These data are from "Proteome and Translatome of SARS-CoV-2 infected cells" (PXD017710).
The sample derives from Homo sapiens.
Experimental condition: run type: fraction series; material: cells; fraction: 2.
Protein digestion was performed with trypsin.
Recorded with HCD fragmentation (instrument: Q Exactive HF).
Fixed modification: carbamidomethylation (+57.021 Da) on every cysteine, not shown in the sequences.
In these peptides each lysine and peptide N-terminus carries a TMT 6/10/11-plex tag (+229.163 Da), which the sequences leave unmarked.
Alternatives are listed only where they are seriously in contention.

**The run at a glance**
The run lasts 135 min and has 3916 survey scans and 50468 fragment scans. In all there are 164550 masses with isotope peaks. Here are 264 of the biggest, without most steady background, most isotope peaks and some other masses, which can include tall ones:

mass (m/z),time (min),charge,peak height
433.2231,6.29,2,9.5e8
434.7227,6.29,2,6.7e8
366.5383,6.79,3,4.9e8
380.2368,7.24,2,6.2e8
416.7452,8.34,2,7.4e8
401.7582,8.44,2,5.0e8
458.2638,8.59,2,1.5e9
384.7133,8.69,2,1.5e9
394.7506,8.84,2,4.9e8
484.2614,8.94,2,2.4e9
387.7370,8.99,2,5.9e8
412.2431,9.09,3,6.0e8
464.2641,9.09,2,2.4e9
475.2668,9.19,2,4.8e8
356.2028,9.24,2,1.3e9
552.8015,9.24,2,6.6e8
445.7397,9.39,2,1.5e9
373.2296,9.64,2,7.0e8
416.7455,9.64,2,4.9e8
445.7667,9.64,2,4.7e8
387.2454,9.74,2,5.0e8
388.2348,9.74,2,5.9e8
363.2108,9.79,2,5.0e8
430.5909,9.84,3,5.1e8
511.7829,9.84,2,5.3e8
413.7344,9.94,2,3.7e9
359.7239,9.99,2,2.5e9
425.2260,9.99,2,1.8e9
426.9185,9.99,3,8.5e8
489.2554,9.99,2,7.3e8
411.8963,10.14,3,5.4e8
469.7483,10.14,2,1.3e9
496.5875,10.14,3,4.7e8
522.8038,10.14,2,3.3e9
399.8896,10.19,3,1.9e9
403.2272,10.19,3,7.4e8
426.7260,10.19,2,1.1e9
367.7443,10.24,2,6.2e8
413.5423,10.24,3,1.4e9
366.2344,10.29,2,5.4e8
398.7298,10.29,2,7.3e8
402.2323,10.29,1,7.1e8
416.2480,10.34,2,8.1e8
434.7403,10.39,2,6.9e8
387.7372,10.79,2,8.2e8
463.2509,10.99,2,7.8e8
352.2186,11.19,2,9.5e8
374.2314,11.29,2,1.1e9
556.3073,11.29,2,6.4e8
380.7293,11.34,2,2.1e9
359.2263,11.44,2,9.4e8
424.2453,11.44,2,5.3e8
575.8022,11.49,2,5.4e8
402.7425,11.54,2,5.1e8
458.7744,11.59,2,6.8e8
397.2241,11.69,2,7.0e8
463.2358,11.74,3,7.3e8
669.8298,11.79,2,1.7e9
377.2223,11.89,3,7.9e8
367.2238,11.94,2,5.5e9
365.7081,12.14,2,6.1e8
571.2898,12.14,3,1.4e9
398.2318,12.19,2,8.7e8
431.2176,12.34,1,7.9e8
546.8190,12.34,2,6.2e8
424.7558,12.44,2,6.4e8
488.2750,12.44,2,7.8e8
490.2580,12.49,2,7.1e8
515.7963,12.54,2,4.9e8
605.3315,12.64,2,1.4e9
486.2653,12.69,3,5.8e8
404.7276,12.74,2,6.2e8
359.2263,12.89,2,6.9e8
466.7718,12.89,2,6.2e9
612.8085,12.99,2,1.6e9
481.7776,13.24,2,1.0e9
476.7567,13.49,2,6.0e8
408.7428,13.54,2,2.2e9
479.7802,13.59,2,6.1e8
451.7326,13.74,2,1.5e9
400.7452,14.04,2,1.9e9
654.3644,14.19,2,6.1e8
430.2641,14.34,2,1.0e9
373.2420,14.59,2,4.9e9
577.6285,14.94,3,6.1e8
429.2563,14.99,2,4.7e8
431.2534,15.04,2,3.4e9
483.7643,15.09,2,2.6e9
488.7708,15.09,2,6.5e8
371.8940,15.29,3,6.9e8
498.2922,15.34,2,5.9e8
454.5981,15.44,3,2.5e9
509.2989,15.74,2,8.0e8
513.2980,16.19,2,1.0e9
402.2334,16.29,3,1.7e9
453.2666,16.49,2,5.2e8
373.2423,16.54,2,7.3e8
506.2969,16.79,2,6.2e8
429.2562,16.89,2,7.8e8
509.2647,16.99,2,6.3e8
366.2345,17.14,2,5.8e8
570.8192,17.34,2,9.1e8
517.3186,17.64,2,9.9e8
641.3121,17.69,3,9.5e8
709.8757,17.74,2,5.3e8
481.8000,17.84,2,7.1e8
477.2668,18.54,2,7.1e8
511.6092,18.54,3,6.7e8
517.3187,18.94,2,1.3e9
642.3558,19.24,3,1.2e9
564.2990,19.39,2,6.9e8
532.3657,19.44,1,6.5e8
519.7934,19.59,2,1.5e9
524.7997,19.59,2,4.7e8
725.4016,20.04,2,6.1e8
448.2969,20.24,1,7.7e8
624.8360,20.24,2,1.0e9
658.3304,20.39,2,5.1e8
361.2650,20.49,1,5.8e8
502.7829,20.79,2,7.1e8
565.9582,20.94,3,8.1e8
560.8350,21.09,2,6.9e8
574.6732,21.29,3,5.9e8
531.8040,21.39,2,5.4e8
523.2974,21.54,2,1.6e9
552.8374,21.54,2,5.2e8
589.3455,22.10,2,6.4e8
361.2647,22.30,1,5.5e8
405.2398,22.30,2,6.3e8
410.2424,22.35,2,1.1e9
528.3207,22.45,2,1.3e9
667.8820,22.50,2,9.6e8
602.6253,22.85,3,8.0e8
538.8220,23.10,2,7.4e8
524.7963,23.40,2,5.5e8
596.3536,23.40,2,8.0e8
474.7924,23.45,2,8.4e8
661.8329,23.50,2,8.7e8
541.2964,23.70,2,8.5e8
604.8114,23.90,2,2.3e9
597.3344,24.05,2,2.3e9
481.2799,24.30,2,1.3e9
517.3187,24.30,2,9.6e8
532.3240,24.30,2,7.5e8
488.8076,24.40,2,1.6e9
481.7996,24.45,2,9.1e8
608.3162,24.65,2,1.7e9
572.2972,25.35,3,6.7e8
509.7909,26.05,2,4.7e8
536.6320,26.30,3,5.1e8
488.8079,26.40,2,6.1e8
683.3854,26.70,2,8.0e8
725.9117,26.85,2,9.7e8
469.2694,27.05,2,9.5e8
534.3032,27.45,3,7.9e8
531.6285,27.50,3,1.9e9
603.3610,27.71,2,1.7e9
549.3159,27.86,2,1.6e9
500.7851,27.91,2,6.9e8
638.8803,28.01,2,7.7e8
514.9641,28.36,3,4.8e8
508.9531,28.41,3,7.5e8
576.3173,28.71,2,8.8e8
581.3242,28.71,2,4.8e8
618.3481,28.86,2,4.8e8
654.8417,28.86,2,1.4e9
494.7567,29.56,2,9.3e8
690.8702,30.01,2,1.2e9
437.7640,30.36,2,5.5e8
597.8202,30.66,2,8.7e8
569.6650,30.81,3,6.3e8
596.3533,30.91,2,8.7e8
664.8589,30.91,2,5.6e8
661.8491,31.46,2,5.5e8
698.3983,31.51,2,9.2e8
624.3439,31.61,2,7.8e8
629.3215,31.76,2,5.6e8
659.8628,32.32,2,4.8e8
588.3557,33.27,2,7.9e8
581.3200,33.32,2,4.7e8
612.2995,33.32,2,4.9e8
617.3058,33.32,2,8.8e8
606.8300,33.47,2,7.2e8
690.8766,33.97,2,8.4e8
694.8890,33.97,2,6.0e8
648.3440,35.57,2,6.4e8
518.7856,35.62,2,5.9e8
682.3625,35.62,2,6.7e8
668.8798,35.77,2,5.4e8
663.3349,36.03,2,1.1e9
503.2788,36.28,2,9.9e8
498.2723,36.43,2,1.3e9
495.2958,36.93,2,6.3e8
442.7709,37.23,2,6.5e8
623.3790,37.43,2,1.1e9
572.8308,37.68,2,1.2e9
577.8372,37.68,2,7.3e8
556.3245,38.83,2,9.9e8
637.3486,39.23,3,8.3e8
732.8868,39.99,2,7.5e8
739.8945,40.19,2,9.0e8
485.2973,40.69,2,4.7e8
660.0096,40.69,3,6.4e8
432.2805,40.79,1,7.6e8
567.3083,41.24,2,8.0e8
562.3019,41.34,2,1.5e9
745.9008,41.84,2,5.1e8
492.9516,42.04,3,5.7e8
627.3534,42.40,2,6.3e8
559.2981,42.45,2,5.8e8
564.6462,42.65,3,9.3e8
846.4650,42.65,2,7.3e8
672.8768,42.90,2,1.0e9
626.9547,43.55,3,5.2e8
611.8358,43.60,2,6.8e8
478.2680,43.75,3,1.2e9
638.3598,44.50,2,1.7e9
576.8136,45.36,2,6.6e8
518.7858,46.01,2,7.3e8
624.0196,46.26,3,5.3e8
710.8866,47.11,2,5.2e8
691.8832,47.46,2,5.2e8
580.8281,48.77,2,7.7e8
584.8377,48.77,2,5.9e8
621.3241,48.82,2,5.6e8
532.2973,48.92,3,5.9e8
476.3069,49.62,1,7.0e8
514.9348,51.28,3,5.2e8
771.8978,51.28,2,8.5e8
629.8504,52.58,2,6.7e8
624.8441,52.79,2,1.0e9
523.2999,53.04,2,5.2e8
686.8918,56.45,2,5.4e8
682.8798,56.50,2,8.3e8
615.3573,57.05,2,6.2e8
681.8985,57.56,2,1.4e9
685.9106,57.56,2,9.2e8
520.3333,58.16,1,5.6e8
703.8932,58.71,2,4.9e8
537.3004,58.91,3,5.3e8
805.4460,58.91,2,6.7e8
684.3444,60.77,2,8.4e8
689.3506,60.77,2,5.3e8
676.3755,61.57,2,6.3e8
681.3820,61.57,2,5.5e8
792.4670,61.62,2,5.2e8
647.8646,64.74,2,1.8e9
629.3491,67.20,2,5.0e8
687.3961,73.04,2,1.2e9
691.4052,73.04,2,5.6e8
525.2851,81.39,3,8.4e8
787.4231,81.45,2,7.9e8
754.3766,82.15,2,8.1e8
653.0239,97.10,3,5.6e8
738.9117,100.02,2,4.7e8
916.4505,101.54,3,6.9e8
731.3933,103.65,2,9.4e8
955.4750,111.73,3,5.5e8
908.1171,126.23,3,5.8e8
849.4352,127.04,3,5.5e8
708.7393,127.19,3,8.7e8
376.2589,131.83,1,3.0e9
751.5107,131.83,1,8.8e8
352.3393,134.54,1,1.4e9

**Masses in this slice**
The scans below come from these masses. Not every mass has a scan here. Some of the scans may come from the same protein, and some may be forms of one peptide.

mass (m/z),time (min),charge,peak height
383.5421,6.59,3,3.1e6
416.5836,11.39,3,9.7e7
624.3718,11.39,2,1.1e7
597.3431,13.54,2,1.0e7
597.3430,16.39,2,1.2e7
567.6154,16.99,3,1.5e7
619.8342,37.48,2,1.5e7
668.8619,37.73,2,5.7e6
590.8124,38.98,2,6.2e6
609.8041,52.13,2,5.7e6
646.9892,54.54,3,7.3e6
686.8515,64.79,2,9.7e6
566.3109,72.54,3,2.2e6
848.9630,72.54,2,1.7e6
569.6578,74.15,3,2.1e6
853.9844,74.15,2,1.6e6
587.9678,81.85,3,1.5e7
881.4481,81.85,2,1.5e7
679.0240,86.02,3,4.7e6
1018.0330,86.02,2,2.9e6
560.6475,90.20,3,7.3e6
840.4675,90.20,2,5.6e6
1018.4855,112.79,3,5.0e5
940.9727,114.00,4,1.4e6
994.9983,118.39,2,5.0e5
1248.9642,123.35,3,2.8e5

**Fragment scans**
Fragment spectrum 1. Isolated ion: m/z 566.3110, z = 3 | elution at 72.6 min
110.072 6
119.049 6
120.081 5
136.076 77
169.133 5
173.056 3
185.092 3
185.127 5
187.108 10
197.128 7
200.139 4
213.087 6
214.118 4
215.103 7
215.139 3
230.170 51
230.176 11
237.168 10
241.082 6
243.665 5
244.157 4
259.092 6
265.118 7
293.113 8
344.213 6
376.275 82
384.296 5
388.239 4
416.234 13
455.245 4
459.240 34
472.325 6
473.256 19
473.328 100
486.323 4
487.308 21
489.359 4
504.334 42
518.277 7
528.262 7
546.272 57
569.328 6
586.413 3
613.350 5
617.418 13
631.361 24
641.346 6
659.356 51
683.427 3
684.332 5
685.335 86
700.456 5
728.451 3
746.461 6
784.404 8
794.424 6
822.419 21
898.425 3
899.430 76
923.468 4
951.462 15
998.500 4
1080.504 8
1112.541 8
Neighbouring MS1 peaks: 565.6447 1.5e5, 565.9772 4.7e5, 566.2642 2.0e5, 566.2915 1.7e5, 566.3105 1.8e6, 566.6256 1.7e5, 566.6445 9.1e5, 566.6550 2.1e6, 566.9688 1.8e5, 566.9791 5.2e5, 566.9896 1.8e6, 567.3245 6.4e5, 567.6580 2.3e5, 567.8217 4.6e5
Ranked matches:
1. NDSIYEELQK - firm
Source protein: Bis(5'-adenosyl)-triphosphatase (FHIT, P49789)
Ion assignments:
  376.28 y1
  504.33 y2
  617.42 y3
  746.46 y4
  344.21 b1
  459.24 b2
  546.27 b3
  659.36 b4
  822.42 b5
  951.46 b6
  1080.50 b7
  486.32 y2-H2O
  487.31 y2-NH3
  244.16 y2-NH3 2+
  728.45 y4-H2O
  528.26 b3-H2O
  641.35 b4-H2O
  518.28 a3
  631.36 a4
  794.42 a5
  923.47 a6
  241.08 int(EE-H2O)
  259.09 int(EE)
  265.12 int(YE-CO)
  293.11 int(YE)
  136.08 Imm-Y
  230.17 cleaved tag
Probable co-eluting peptide: GEGPDVDVNLPK, charge 3, m/z 566.65; its peaks: b2 416.23, b3 473.26, y2 473.33, y3 586.41, b5 685.34, y4 700.46, b6 784.40, b7 899.43, b8 998.50, b9 1112.54

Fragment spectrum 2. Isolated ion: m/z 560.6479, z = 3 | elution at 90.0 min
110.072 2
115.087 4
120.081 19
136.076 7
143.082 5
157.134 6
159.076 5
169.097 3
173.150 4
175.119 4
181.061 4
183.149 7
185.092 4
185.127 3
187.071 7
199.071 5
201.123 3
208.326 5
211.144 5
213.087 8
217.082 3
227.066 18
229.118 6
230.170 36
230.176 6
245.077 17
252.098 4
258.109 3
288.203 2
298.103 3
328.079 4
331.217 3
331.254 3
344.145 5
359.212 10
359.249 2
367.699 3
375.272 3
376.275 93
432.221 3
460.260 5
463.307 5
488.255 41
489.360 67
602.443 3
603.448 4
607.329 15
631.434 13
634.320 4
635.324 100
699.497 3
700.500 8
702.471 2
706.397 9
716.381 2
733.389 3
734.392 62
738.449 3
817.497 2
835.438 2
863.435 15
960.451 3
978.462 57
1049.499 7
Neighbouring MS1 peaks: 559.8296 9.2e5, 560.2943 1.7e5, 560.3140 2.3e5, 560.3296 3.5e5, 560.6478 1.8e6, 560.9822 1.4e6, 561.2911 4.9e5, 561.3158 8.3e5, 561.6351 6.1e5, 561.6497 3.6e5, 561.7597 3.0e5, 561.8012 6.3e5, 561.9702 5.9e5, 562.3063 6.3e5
Ranked matches:
1. EEFVEDAAALK - firm
Source protein: Protein unc-45 homolog A (UNC45A, Q9H3U1)
Ion assignments:
  376.28 y1
  489.36 y2
  631.43 y4
  702.47 y5
  817.50 y6
  359.21 b1
  488.26 b2
  635.32 b3
  734.39 b4
  863.44 b5
  978.46 b6
  1049.50 b7
  359.25 y1-NH3
  716.38 b4-H2O
  960.45 b6-H2O
  331.22 a1
  460.26 a2
  607.33 a3
  706.40 a4
  835.44 a5
  115.09 int(AA-CO)
  143.08 int(AA)
  157.13 int(AL-CO)
  159.08 int(DA-CO)
  185.13 int(AL)
  187.07 int(DA)
  201.12 int(VE-CO)
  217.08 int(ED-CO)
  227.07 int(ED-H2O)
  229.12 int(VE)
  245.08 int(ED)
  258.11 int(DAA)
  344.15 int(VED)
  120.08 Imm-F
  230.17 cleaved tag

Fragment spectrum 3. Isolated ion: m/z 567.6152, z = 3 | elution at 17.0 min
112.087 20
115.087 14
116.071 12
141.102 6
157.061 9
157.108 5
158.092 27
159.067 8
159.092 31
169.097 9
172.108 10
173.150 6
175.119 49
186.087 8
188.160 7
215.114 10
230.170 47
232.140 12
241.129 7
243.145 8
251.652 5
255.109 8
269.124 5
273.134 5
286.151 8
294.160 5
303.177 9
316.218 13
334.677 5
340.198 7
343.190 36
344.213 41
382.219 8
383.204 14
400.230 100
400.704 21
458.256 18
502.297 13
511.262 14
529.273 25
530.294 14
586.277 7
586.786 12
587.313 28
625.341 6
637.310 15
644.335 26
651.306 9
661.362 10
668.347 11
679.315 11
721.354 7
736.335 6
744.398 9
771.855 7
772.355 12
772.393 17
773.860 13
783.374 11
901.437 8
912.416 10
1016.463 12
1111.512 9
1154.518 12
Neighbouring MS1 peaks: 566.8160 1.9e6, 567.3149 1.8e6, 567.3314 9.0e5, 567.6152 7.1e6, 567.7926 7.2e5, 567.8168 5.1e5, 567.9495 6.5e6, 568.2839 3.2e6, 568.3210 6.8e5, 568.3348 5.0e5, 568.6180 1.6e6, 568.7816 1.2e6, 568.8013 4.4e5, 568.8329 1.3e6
Ranked matches:
1. NWGGQEDREPAGR - firm
Source protein: Pre-B-cell leukemia transcription factor-interacting protein 1 (PBXIP1, Q96AQ6)
Ion assignments:
  175.12 y1
  232.14 y2
  303.18 y3
  400.23 y4
  529.27 y5
  343.19 y6 2+
  400.70 y7 2+
  586.28 y11 2+
  679.32 y12 2+
  344.21 b1
  530.29 b2
  587.31 b3
  644.34 b4
  772.39 b5
  901.44 b6
  1016.46 b7
  586.79 b8 2+
  651.31 b9 2+
  157.11 y1-H2O
  158.09 y1-NH3
  215.11 y2-NH3
  286.15 y3-NH3
  382.22 y4-H2O
  383.20 y4-NH3
  511.26 y5-H2O
  668.35 y6-NH3
  334.68 y6-NH3 2+
  783.37 y7-NH3
  912.42 y8-NH3
  1154.52 y11-NH3
  316.22 a1
  502.30 a2
  744.40 a5
  141.10 int(PA-CO)
  169.10 int(PA)
  186.09 int(GQ)
  112.09 Imm-R-NH3
  159.09 Imm-W
  230.17 cleaved tag

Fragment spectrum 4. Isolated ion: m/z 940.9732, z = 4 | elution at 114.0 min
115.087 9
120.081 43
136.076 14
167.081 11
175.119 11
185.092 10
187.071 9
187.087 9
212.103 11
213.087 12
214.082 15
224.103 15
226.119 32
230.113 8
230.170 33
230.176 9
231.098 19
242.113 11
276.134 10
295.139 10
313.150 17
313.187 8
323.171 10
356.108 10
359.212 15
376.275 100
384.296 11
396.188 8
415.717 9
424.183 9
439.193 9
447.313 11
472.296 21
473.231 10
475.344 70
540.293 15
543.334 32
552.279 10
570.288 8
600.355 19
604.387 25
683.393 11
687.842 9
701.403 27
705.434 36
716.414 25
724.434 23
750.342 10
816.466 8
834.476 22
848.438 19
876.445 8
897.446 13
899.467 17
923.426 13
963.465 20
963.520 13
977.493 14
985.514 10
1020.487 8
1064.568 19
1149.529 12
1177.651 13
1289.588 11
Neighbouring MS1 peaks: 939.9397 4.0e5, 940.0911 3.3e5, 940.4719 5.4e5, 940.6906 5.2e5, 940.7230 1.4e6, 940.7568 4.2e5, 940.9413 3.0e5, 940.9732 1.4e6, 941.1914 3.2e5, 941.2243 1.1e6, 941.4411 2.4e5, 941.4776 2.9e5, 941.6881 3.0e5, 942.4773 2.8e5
Ranked matches:
1. ELAGTM[+15.9949]DGEGTLFQTESPQSGSILTEETEVK picked at isotope +2 - firm
Source protein: Pre-B-cell leukemia transcription factor-interacting protein 1 (PBXIP1, Q96AQ6)
Ion assignments:
  376.28 y1
  475.34 y2
  604.39 y3
  705.43 y4
  834.48 y5
  963.52 y6
  1064.57 y7
  1177.65 y8
  359.21 b1
  472.30 b2
  543.33 b3
  600.36 b4
  701.40 b5
  848.44 b6
  963.47 b7
  1020.49 b8
  1149.53 b9
  816.47 y5-H2O
  683.39 b5-H2O
  899.47 b7-CH4SO
  1289.59 b11-H2O
  167.08 int(SP-H2O)
  185.09 int(SP)
  187.07 int(GE)
  212.10 int(QT-H2O)
  213.09 int(TE-H2O)
  226.12 int(PQ)
  230.11 int(QT)
  231.10 int(TE)
  276.13 int(FQ)
  295.14 int(SPQ-H2O)
  313.15 int(SPQ)
  570.29 int(PQSGSI)
  120.08 Imm-F
  230.17 cleaved tag

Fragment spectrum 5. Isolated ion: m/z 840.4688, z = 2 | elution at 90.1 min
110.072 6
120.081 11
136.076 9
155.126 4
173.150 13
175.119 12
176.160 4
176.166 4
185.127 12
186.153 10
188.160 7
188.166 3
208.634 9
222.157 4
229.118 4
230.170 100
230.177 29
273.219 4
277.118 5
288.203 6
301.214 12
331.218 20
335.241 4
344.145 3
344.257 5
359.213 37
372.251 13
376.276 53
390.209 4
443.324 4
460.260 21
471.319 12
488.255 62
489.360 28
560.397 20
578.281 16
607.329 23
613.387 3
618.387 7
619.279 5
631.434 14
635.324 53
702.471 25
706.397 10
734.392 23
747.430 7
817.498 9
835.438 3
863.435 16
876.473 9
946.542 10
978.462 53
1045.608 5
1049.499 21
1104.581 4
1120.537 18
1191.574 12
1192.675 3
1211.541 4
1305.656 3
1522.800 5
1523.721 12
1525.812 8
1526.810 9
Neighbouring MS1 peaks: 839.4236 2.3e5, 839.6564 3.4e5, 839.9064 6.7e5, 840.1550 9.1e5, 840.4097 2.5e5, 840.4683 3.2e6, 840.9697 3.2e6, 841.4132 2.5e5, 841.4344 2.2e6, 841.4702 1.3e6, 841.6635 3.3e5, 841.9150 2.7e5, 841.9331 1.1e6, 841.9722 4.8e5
The same neutral mass as scan 2, at another charge and at about the same time. Shared peaks include that scan's b5, b6, b7, y1, y2, y4, y5 and y6.
Ranked matches:
1. EEFVEDAAALK - firm
Source protein: Protein unc-45 homolog A (UNC45A, Q9H3U1)
Ion assignments:
  376.28 y1
  489.36 y2
  560.40 y3
  631.43 y4
  702.47 y5
  817.50 y6
  946.54 y7
  1045.61 y8
  1192.68 y9
  359.21 b1
  488.26 b2
  635.32 b3
  734.39 b4
  863.44 b5
  978.46 b6
  1049.50 b7
  1120.54 b8
  1191.57 b9
  331.22 a1
  460.26 a2
  607.33 a3
  706.40 a4
  835.44 a5
  185.13 int(AL)
  229.12 int(VE)
  277.12 int(EF)
  344.15 int(VED)
  120.08 Imm-F
  230.17 cleaved tag

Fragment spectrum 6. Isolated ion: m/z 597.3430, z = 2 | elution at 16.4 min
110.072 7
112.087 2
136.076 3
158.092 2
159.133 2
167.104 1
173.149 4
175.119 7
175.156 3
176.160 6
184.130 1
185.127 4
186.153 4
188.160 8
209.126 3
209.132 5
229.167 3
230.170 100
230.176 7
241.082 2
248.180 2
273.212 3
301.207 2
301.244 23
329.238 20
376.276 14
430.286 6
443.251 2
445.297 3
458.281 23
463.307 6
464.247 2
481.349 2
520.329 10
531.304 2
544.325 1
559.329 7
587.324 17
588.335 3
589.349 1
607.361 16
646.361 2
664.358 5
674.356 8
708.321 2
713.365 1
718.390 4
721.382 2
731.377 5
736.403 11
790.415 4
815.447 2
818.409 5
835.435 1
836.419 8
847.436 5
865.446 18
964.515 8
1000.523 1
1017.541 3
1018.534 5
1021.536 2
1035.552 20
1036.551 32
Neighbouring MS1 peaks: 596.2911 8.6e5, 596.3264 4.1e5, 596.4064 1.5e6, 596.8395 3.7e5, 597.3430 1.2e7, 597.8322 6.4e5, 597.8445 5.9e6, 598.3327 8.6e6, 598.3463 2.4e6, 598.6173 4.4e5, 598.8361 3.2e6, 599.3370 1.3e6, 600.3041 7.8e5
Ranked matches:
1. VEESGSK - firm
Source protein: Pre-B-cell leukemia transcription factor-interacting protein 1 (PBXIP1, Q96AQ6)
Ion assignments:
  376.28 y1
  463.31 y2
  520.33 y3
  607.36 y4
  736.40 y5
  865.45 y6
  329.24 b1
  458.28 b2
  587.32 b3
  674.36 b4
  731.38 b5
  818.41 b6
  445.30 y2-H2O
  589.35 y4-H2O
  718.39 y5-H2O
  847.44 y6-H2O
  713.37 b5-H2O
  301.24 a1
  430.29 a2
  559.33 a3
  646.36 a4
  790.42 a6
  588.34 precursor-H2O 2+
  230.17 cleaved tag

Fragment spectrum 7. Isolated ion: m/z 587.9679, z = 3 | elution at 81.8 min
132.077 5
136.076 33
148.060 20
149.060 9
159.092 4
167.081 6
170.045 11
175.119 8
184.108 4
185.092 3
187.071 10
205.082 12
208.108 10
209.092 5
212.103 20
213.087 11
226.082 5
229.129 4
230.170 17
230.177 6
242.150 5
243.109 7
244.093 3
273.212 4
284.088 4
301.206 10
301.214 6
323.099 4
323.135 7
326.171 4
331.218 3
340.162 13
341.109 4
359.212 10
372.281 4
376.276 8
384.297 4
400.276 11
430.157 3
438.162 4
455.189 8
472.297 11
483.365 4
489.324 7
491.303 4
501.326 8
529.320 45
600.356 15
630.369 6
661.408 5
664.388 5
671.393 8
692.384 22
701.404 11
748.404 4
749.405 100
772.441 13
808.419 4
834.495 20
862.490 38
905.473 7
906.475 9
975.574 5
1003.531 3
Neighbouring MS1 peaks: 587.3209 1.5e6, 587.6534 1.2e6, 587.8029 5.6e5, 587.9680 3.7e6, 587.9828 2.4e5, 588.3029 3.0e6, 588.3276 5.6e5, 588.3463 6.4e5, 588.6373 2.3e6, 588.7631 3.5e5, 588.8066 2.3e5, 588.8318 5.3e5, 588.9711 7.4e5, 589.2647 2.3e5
Ranked matches:
1. AVEYGLIQPNQDGE - firm
Source protein: Protein unc-45 homolog A (UNC45A, Q9H3U1)
Ion assignments:
  148.06 y1
  205.08 y2
  301.21 b1
  400.28 b2
  529.32 b3
  692.38 b4
  749.41 b5
  862.49 b6
  975.57 b7
  187.07 y2-H2O
  430.16 y4-H2O
  273.21 a1
  372.28 a2
  501.33 a3
  664.39 a4
  834.50 a6
  184.11 int(PN-CO)
  212.10 int(PN)
  242.15 int(IQ)
  243.11 int(NQ)
  244.09 int(QD)
  340.16 int(QPN)
  455.19 int(PNQD)
  136.08 Imm-Y
  230.17 cleaved tag
Probable co-eluting peptide: ELQASPPDLYIER, charge 3, m/z 587.32; its peaks: y1 175.12, b2 472.30, b3 600.36, b4 671.39, y6 808.42, y7 905.47

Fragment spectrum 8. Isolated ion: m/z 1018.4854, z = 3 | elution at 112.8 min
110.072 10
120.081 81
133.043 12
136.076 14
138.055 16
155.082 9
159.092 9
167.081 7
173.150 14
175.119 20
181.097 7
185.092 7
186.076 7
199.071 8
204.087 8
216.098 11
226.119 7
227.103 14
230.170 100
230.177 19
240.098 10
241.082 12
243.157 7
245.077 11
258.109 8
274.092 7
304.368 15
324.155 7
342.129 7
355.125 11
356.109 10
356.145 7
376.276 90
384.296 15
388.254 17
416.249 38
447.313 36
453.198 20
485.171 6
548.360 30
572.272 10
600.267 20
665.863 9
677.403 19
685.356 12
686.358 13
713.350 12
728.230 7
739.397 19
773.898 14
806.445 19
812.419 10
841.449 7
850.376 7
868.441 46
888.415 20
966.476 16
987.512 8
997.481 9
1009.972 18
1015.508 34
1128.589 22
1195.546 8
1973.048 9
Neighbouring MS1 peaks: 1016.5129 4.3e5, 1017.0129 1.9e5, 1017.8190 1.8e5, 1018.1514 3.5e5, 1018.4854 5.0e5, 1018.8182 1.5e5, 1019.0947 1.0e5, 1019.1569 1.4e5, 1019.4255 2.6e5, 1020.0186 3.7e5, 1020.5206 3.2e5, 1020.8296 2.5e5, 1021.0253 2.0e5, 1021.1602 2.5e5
Ranked matches:
1. WPPEEFLVQEDEQDNCEETAK picked at isotope +2 - firm
Source protein: Protein LBH (LBH, Q53QV2)
Ion assignments:
  376.28 y1
  447.31 y2
  548.36 y3
  677.40 y4
  806.45 y5
  966.48 y6
  1195.55 y8
  416.25 b1
  739.40 b4
  868.44 b5
  1015.51 b6
  1128.59 b7
  388.25 a1
  987.51 a6
  227.10 int(PE)
  240.10 int(QE-H2O)
  245.08 int(ED)
  258.11 int(QE)
  324.16 int(PPE)
  356.15 int(PEE)
  453.20 int(PPEE)
  600.27 int(PPEEF)
  713.35 int(PPEEFL)
  120.08 Imm-F
  133.04 Imm-C(cam)
  159.09 Imm-W
  230.17 cleaved tag

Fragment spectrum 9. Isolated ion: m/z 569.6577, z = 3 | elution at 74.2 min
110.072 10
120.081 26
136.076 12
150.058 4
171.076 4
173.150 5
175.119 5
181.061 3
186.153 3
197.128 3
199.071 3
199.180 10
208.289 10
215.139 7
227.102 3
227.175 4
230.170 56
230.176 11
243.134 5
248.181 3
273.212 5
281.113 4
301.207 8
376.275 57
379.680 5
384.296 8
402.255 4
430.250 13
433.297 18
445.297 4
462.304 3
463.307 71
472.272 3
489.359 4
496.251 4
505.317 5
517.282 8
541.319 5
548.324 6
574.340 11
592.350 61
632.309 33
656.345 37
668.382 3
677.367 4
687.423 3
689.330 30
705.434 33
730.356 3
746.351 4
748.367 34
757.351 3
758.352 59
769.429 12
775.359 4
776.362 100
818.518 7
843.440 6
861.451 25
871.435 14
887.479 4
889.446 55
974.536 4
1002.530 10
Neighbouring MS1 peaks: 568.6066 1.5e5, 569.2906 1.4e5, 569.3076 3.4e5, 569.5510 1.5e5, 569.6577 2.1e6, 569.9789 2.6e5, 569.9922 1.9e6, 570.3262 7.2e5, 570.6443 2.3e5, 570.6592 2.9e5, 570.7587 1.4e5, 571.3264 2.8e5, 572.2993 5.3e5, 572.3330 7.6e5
Ranked matches:
1. AESDGSLLLESK - firm
Source protein: Serine/threonine-protein phosphatase 4 regulatory subunit 3A (PPP4R3A, Q6IN85) (or a close relative)
Ion assignments:
  376.28 y1
  463.31 y2
  592.35 y3
  705.43 y4
  818.52 y5
  301.21 b1
  430.25 b2
  517.28 b3
  632.31 b4
  689.33 b5
  776.36 b6
  889.45 b7
  1002.53 b8
  445.30 y2-H2O
  574.34 y3-H2O
  687.42 y4-H2O
  758.35 b6-H2O
  871.44 b7-H2O
  273.21 a1
  402.26 a2
  748.37 a6
  861.45 a7
  974.54 a8
  199.18 int(LL-CO)
  215.14 int(LE-CO)
  227.18 int(LL)
  243.13 int(LE)
  230.17 cleaved tag

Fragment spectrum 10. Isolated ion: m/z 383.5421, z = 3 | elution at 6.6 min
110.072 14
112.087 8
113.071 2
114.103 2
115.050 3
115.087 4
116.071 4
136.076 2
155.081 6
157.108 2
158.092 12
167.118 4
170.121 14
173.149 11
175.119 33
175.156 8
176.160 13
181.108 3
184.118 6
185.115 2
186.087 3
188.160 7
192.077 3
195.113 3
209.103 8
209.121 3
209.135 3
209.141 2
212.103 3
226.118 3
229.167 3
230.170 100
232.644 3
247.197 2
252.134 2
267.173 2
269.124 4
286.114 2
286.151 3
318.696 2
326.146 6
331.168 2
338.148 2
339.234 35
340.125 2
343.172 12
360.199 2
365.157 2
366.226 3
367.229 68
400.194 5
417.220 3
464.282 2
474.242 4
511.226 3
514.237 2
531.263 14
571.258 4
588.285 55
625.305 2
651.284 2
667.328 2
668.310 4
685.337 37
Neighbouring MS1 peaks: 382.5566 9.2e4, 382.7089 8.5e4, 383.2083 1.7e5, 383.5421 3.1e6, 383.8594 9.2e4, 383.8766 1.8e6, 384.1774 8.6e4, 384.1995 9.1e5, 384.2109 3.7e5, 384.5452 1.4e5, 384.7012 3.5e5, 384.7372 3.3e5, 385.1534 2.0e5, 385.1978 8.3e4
Ranked matches:
1. HPPGGGGGQR - firm
Source protein: RNA-binding protein 15 (RBM15, Q96T37)
Ion assignments:
  175.12 y1
  360.20 y3
  417.22 y4
  474.24 y5
  531.26 y6
  588.29 y7
  685.34 y8
  343.17 y8 2+
  367.23 b1
  184.12 b1 2+
  464.28 b2
  232.64 b2 2+
  157.11 y1-H2O
  158.09 y1-NH3
  286.15 y2-NH3
  400.19 y4-NH3
  514.24 y6-NH3
  571.26 y7-NH3
  668.31 y8-NH3
  339.23 a1
  115.05 int(GG)
  155.08 int(PG)
  167.12 int(PP-CO)
  186.09 int(GQ)
  195.11 int(PP)
  212.10 int(PGG)
  252.13 int(PPG)
  269.12 int(PGGG)
  326.15 int(PGGGG)
  110.07 Imm-H
  112.09 Imm-R-NH3
  230.17 cleaved tag

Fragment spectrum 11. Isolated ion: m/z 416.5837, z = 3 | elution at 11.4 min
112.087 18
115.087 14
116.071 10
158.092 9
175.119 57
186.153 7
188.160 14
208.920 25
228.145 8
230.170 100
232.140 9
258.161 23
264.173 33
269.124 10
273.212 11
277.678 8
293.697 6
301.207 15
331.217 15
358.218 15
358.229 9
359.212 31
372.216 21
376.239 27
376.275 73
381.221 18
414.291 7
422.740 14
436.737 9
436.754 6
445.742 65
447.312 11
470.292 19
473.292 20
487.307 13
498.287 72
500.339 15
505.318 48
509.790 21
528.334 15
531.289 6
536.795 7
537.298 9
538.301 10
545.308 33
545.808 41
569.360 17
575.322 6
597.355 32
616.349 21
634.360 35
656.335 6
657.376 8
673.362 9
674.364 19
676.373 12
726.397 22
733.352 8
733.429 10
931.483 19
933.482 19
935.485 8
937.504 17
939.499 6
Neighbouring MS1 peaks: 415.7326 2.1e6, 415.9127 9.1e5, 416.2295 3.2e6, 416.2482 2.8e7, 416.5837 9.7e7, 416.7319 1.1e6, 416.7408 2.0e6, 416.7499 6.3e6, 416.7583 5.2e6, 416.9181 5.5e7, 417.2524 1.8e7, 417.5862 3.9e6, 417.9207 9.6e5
Ranked matches:
1. AGLGSQEK - good
Ion assignments:
  376.28 y1
  505.32 y2
  301.21 b1
  358.23 b2
  528.33 b4
  487.31 y2-H2O
  616.35 y3-NH3
  436.75 y6-H2O 2+
  597.36 b5-H2O
  726.40 b6-NH3
  273.21 a1
  500.34 a4
  230.17 cleaved tag

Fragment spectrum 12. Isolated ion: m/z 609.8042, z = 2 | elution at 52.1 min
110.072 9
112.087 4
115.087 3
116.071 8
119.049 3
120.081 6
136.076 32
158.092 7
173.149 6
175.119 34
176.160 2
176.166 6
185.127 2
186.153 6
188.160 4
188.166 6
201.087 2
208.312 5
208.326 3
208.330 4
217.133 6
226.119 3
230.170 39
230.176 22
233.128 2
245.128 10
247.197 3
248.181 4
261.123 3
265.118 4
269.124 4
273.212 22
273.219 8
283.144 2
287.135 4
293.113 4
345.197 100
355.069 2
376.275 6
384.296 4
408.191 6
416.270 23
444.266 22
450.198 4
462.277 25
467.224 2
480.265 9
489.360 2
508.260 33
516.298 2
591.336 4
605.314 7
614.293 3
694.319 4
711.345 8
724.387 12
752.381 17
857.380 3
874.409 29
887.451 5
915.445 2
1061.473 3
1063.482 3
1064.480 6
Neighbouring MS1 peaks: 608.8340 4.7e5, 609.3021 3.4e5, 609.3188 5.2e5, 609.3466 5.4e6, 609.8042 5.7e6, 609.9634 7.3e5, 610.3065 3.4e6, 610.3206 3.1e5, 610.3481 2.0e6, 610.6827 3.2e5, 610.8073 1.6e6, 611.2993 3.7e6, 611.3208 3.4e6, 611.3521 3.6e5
Ranked matches:
1. DYPFYER - firm
Source protein: RNA-binding protein 15 (RBM15, Q96T37)
Ion assignments:
  175.12 y1
  467.22 y3
  614.29 y4
  711.35 y5
  874.41 y6
  345.20 b1
  508.26 b2
  605.31 b3
  752.38 b4
  915.45 b5
  158.09 y1-NH3
  287.14 y2-NH3
  450.20 y3-NH3
  694.32 y5-NH3
  857.38 y6-NH3
  480.27 a2
  724.39 a4
  887.45 a5
  217.13 int(PF-CO)
  233.13 int(YP-CO)
  245.13 int(PF)
  261.12 int(YP)
  265.12 int(YE-CO)
  293.11 int(YE)
  408.19 int(YPF)
  112.09 Imm-R-NH3
  120.08 Imm-F
  136.08 Imm-Y
  230.17 cleaved tag

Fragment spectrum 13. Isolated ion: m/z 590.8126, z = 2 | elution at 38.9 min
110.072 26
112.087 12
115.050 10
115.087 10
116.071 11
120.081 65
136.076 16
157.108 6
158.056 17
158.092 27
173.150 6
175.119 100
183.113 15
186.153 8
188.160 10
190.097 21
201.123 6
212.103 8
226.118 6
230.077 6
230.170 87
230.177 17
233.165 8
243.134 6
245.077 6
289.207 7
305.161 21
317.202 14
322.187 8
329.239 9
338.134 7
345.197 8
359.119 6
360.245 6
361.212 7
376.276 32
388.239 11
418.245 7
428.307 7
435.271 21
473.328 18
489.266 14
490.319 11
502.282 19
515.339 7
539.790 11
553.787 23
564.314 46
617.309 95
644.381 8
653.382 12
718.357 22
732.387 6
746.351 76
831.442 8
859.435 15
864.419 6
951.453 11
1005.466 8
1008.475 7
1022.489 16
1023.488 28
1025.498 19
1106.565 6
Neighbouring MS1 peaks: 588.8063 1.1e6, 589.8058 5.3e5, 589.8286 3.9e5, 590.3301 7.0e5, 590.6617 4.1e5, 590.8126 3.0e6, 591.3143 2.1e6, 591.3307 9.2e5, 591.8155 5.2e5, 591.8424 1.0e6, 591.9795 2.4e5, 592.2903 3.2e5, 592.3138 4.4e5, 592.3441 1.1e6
Ranked matches:
1. SANDELFR - firm
Source protein: E3 ubiquitin-protein ligase CBL-C (CBLC, Q9ULV8)
Ion assignments:
  175.12 y1
  322.19 y2
  435.27 y3
  564.31 y4
  864.42 y7
  317.20 b1
  388.24 b2
  502.28 b3
  617.31 b4
  746.35 b5
  859.44 b6
  157.11 y1-H2O
  158.09 y1-NH3
  305.16 y2-NH3
  418.25 y3-NH3
  289.21 a1
  360.25 a2
  718.36 a5
  831.44 a6
  230.08 int(ND)
  243.13 int(EL)
  245.08 int(DE)
  359.12 int(NDE)
  112.09 Imm-R-NH3
  120.08 Imm-F
  230.17 cleaved tag

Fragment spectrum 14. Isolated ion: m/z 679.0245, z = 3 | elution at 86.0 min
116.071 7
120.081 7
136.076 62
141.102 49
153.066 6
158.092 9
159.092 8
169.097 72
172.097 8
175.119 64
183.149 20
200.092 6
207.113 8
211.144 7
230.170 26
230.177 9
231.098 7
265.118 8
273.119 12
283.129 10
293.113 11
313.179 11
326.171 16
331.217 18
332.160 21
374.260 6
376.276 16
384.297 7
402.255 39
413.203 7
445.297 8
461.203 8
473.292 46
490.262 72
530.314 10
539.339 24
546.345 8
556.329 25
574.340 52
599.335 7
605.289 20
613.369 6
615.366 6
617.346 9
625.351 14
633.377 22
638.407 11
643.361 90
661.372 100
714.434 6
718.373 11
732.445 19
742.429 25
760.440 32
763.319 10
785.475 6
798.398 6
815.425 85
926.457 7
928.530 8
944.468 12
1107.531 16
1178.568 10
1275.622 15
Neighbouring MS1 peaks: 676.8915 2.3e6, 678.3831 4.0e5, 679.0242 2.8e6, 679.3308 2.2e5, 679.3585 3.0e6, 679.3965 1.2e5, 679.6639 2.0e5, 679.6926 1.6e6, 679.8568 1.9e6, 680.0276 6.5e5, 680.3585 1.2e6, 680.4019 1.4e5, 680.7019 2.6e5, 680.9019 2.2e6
Ranked matches:
1. TAATSVPAYEPLDSLDR - firm
Source protein: RNA-binding protein 15 (RBM15, Q96T37)
Ion assignments:
  175.12 y1
  490.26 y4
  605.29 y5
  718.37 y6
  815.43 y7
  944.47 y8
  1107.53 y9
  1178.57 y10
  1275.62 y11
  331.22 b1
  402.26 b2
  473.29 b3
  574.34 b4
  661.37 b5
  760.44 b6
  928.53 b8
  158.09 y1-NH3
  273.12 y2-NH3
  798.40 y7-NH3
  926.46 y8-H2O
  556.33 b4-H2O
  643.36 b5-H2O
  742.43 b6-H2O
  374.26 a2
  445.30 a3
  546.35 a4
  633.38 a5
  732.45 a6
  141.10 int(PA-CO)
  169.10 int(PA)
  183.15 int(PL-CO)
  211.14 int(PL)
  265.12 int(YE-CO)
  293.11 int(YE)
  326.17 int(PLD)
  332.16 int(PAY)
  413.20 int(PLDS)
  461.20 int(PAYE)
  136.08 Imm-Y
  230.17 cleaved tag

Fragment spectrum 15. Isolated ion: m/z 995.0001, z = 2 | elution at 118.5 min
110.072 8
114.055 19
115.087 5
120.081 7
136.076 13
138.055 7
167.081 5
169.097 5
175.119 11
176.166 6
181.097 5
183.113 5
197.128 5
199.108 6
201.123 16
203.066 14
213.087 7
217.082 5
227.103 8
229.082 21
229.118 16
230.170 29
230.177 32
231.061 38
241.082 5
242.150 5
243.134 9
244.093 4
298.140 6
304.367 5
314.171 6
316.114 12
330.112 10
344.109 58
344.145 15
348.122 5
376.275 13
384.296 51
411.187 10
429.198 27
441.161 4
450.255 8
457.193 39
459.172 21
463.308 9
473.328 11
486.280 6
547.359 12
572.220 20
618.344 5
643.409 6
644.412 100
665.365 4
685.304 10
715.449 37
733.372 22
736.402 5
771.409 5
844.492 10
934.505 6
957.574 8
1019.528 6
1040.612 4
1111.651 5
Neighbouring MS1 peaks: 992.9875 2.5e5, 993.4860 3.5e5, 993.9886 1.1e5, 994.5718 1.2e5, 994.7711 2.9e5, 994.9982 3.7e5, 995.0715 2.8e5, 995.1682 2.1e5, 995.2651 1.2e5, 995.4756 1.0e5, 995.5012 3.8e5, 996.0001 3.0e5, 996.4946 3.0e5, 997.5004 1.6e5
Ranked matches: no reliable match

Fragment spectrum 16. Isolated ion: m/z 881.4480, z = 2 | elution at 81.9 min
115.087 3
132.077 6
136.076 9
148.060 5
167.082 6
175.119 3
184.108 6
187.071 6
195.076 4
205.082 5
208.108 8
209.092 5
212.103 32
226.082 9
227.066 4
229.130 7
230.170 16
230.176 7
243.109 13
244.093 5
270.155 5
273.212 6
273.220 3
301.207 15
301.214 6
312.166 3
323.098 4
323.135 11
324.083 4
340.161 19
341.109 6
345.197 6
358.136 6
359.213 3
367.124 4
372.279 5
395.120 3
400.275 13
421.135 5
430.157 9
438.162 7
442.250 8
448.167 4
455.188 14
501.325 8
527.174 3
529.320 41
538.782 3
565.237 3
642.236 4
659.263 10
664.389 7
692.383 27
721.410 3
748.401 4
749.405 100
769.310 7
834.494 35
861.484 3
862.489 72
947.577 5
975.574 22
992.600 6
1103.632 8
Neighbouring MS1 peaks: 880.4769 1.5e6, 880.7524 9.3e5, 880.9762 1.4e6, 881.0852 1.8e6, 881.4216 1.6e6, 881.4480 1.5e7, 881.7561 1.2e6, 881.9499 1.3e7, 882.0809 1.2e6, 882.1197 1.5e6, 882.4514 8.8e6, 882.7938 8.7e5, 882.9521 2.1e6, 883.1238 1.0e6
Same neutral mass as scan 7, at another charge and at about the same time. Shared peaks include that scan's b2, b3, b4, b5, b6, b7, y1 and y2.
Ranked matches:
1. AVEYGLIQPNQDGE - firm
Source protein: Protein unc-45 homolog A (UNC45A, Q9H3U1)
Ion assignments:
  148.06 y1
  205.08 y2
  448.17 y4
  659.26 y6
  301.21 b1
  400.28 b2
  529.32 b3
  692.38 b4
  749.41 b5
  862.49 b6
  975.57 b7
  1103.63 b8
  187.07 y2-H2O
  430.16 y4-H2O
  642.24 y6-NH3
  769.31 y7-H2O
  273.21 a1
  372.28 a2
  501.33 a3
  664.39 a4
  721.41 a5
  834.49 a6
  947.58 a7
  184.11 int(PN-CO)
  212.10 int(PN)
  243.11 int(NQ)
  244.09 int(QD)
  340.16 int(QPN)
  358.14 int(NQD)
  455.19 int(PNQD)
  136.08 Imm-Y
  230.17 cleaved tag

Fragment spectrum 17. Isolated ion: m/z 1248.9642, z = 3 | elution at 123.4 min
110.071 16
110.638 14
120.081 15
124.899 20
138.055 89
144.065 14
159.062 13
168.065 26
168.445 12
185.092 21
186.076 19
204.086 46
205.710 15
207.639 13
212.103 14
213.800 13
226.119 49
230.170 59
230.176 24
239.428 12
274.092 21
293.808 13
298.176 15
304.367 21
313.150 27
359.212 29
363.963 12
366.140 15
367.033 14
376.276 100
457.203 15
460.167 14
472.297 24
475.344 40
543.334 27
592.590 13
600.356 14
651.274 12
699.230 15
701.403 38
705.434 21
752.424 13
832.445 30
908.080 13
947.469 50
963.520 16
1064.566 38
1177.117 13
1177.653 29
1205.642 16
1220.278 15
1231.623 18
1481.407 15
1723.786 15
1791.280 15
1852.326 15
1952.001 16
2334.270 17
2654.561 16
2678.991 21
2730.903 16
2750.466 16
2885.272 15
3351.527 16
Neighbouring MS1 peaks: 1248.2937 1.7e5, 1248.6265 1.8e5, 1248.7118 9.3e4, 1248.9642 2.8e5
Ranked matches:
1. ELAGTMDGEGTLFQTESPQSGSILTEETEVK picked at isotope +2 - good
Source protein: Pre-B-cell leukemia transcription factor-interacting protein 1 (PBXIP1, Q96AQ6)
Ion assignments:
  376.28 y1
  475.34 y2
  705.43 y4
  963.52 y6
  1064.57 y7
  1177.65 y8
  359.21 b1
  472.30 b2
  543.33 b3
  600.36 b4
  701.40 b5
  832.45 b6
  947.47 b7
  313.15 int(SPQ)
  457.20 int(PQSGS)
  120.08 Imm-F
  230.17 cleaved tag

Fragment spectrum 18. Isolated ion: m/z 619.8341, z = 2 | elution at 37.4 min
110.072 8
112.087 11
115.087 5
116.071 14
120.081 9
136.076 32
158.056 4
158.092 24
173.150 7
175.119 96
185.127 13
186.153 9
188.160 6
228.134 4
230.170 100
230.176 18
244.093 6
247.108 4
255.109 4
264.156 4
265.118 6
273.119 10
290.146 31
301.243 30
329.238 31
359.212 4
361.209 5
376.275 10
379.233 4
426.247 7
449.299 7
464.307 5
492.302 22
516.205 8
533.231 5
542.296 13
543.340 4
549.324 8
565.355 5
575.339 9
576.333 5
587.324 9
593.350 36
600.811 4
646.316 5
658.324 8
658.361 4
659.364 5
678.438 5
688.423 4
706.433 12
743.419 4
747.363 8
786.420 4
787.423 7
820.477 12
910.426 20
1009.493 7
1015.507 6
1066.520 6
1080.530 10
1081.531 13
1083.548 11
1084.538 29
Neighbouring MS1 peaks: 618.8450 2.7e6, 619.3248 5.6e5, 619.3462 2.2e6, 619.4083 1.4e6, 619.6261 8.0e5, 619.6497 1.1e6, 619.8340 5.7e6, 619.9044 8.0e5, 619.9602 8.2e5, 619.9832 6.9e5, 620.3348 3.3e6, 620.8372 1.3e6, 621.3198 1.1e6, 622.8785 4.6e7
Ranked matches:
1. VYTLNEDR - firm
Source protein: Serine/threonine-protein phosphatase 4 regulatory subunit 3A (PPP4R3A, Q6IN85) (or a close relative)
Ion assignments:
  175.12 y1
  290.15 y2
  533.23 y4
  646.32 y5
  747.36 y6
  910.43 y7
  329.24 b1
  492.30 b2
  593.35 b3
  706.43 b4
  820.48 b5
  158.09 y1-NH3
  273.12 y2-NH3
  516.21 y4-NH3
  575.34 b3-H2O
  688.42 b4-H2O
  301.24 a1
  464.31 a2
  565.36 a3
  678.44 a4
  228.13 int(LN)
  244.09 int(NE)
  247.11 int(YT-H2O)
  265.12 int(YT)
  112.09 Imm-R-NH3
  136.08 Imm-Y
  230.17 cleaved tag

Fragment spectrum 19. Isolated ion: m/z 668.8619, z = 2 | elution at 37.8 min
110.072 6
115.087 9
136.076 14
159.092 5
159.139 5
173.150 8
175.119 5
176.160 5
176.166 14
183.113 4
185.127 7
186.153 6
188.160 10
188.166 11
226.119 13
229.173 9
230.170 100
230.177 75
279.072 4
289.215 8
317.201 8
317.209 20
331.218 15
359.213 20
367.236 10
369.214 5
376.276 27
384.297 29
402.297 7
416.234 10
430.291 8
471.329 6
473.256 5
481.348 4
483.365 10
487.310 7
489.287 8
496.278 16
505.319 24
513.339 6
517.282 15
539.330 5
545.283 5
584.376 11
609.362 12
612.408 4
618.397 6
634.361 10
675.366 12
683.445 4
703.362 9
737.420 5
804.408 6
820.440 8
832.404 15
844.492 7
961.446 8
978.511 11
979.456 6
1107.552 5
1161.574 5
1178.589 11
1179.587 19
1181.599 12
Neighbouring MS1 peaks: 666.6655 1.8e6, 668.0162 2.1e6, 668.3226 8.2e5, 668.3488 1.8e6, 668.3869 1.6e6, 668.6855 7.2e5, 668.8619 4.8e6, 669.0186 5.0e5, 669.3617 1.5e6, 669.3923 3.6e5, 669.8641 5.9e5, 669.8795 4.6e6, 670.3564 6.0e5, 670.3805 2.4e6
Ranked matches:
1. EGTWEEK - firm
Source protein: GDP-fucose protein O-fucosyltransferase 2 (POFUT2, Q9Y2G5)
Ion assignments:
  376.28 y1
  505.32 y2
  634.36 y3
  820.44 y4
  978.51 y6
  359.21 b1
  416.23 b2
  517.28 b3
  703.36 b4
  832.40 b5
  961.45 b6
  487.31 y2-H2O
  331.22 a1
  489.29 a3
  675.37 a4
  804.41 a5
  159.09 Imm-W
  230.17 cleaved tag

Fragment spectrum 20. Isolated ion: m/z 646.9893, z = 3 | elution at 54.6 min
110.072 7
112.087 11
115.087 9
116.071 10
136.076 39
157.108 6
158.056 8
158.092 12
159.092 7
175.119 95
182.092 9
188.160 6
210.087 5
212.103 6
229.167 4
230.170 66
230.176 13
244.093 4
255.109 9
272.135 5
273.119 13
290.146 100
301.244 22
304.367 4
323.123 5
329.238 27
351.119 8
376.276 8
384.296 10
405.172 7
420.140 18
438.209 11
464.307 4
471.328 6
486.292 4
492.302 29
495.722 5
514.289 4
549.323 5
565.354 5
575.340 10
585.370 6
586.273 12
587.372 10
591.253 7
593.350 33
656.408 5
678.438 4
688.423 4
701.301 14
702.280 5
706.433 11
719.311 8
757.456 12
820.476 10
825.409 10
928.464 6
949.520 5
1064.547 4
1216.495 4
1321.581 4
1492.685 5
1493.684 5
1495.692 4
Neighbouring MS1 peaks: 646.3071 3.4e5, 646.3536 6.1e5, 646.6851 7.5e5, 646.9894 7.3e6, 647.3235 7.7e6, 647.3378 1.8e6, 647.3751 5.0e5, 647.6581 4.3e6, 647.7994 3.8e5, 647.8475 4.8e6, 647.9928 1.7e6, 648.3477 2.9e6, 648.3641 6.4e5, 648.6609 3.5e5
Compared with scan 18, this peptide measures about 700.29 Da heavier. The peaks in common include scan 18's b1, b2, b3, b4, b5, y1 and y2.
Ranked matches:
1. VYTLNEDRQWDDR - firm
Source protein: Serine/threonine-protein phosphatase 4 regulatory subunit 3A (PPP4R3A, Q6IN85) (or a close relative)
Ion assignments:
  175.12 y1
  290.15 y2
  405.17 y3
  591.25 y4
  719.31 y5
  438.21 y6 2+
  495.72 y7 2+
  329.24 b1
  492.30 b2
  593.35 b3
  706.43 b4
  820.48 b5
  949.52 b6
  1064.55 b7
  825.41 b11 2+
  157.11 y1-H2O
  158.09 y1-NH3
  272.14 y2-H2O
  273.12 y2-NH3
  701.30 y5-H2O
  702.28 y5-NH3
  1216.50 y9-NH3
  575.34 b3-H2O
  688.42 b4-H2O
  301.24 a1
  464.31 a2
  565.35 a3
  678.44 a4
  244.09 int(NE)
  586.27 int(DRQW)
  112.09 Imm-R-NH3
  136.08 Imm-Y
  159.09 Imm-W
  230.17 cleaved tag

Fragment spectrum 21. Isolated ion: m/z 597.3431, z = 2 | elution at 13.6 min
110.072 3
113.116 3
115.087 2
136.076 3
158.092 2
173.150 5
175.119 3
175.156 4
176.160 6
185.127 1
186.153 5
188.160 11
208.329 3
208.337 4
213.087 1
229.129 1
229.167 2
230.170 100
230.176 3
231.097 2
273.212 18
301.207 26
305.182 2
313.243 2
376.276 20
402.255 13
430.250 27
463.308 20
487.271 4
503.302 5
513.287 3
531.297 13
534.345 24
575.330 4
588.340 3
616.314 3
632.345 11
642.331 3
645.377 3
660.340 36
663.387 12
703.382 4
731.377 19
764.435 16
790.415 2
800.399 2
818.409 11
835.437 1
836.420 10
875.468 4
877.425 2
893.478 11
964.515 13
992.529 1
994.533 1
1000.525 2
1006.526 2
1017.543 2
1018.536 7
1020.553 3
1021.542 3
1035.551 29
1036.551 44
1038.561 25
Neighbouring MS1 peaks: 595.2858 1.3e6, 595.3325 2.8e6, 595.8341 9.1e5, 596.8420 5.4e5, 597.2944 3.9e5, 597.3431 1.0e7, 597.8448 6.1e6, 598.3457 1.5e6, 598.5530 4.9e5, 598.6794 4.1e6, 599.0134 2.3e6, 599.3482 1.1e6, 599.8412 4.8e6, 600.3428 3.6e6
Ranked matches:
1. AETEASK - firm
Source protein: Protein unc-45 homolog A (UNC45A, Q9H3U1)
Ion assignments:
  376.28 y1
  463.31 y2
  534.35 y3
  663.39 y4
  764.44 y5
  893.48 y6
  301.21 b1
  430.25 b2
  531.30 b3
  660.34 b4
  731.38 b5
  818.41 b6
  645.38 y4-H2O
  875.47 y6-H2O
  513.29 b3-H2O
  642.33 b4-H2O
  800.40 b6-H2O
  273.21 a1
  402.26 a2
  503.30 a3
  632.35 a4
  703.38 a5
  790.42 a6
  588.34 precursor-H2O 2+
  213.09 int(ET-H2O)
  231.10 int(ET)
  230.17 cleaved tag

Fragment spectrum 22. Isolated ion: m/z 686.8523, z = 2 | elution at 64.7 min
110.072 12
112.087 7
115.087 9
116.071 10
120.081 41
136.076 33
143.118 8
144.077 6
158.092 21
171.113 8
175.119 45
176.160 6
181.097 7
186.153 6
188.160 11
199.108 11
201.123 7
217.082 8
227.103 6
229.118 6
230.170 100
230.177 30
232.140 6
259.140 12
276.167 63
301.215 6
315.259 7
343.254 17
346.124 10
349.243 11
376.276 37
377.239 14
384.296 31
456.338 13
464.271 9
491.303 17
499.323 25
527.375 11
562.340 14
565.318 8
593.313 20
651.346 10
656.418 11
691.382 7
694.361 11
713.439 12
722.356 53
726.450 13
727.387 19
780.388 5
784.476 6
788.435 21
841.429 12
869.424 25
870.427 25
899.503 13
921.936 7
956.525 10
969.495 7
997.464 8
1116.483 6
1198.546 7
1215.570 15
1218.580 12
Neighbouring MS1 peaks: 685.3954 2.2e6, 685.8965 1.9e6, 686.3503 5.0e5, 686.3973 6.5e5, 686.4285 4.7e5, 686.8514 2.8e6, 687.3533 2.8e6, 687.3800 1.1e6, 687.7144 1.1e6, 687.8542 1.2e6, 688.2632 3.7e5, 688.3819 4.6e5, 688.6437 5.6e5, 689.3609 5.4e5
Ranked matches:
1. FSEEFVETR - firm
Source protein: Sorting nexin-30 (SNX30, Q5VWJ9)
Ion assignments:
  175.12 y1
  276.17 y2
  651.35 y5
  780.39 y6
  377.24 b1
  464.27 b2
  593.31 b3
  722.36 b4
  869.42 b5
  158.09 y1-NH3
  259.14 y2-NH3
  349.24 a1
  565.32 a3
  694.36 a4
  841.43 a5
  346.12 int(SEE)
  112.09 Imm-R-NH3
  120.08 Imm-F
  230.17 cleaved tag
  870.43 b5 isotope

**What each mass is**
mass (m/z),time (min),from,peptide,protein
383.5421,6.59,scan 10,HPPGGGGGQR,RBM15
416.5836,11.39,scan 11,AGLGSQEK,-
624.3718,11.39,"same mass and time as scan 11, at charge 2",AGLGSQEK,-
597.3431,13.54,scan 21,AETEASK,UNC45A
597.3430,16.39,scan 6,VEESGSK,PBXIP1
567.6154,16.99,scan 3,NWGGQEDREPAGR,PBXIP1
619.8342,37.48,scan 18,VYTLNEDR,PPP4R3A (or a close relative)
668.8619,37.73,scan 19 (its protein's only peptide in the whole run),EGTWEEK,POFUT2 (rests on one peptide)
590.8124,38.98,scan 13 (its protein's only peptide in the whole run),SANDELFR,CBLC (rests on one peptide)
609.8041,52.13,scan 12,DYPFYER,RBM15
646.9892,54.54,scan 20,VYTLNEDRQWDDR,PPP4R3A (or a close relative)
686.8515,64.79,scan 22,FSEEFVETR,SNX30
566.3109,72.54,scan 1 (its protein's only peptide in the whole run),NDSIYEELQK,FHIT (rests on one peptide)
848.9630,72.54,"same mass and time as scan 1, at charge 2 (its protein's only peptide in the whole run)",NDSIYEELQK,FHIT (rests on one peptide)
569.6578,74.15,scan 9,AESDGSLLLESK,PPP4R3A (or a close relative)
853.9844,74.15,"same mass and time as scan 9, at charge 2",AESDGSLLLESK,PPP4R3A (or a close relative)
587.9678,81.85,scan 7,AVEYGLIQPNQDGE,UNC45A
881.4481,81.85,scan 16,AVEYGLIQPNQDGE,UNC45A
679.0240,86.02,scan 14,TAATSVPAYEPLDSLDR,RBM15
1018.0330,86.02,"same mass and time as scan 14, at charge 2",TAATSVPAYEPLDSLDR,RBM15
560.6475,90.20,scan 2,EEFVEDAAALK,UNC45A
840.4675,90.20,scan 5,EEFVEDAAALK,UNC45A
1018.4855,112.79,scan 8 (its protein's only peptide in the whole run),WPPEEFLVQEDEQDNCEETAK picked at isotope +2,LBH (rests on one peptide)
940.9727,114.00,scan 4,ELAGTM[+15.9949]DGEGTLFQTESPQSGSILTEETEVK picked at isotope +2,PBXIP1
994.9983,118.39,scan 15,not assigned,-
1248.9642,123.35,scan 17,ELAGTMDGEGTLFQTESPQSGSILTEETEVK picked at isotope +2,PBXIP1

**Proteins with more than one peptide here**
- Scans 2, 5, 7, 16 and 21: 3 peptides of Protein unc-45 homolog A (UNC45A, Q9H3U1). These scans cover residues 77-83, 562-572 and 931-944 of its 944 residues.
- Scans 3, 4, 6 and 17: 3 peptides of Pre-B-cell leukemia transcription factor-interacting protein 1 (PBXIP1, Q96AQ6). These scans cover residues 51-81, 504-516 and 524-530 of its 731 residues.
- Scans 9, 18 and 20: 3 peptides of Serine/threonine-protein phosphatase 4 regulatory subunit 3A (PPP4R3A, Q6IN85). These scans cover residues 10-22 and 44-55 of its 833 residues. Each could also come from a close relative.
- Scans 10, 12 and 14: 3 peptides of RNA-binding protein 15 (RBM15, Q96T37). These scans cover residues 282-291, 332-338 and 600-616 of its 977 residues.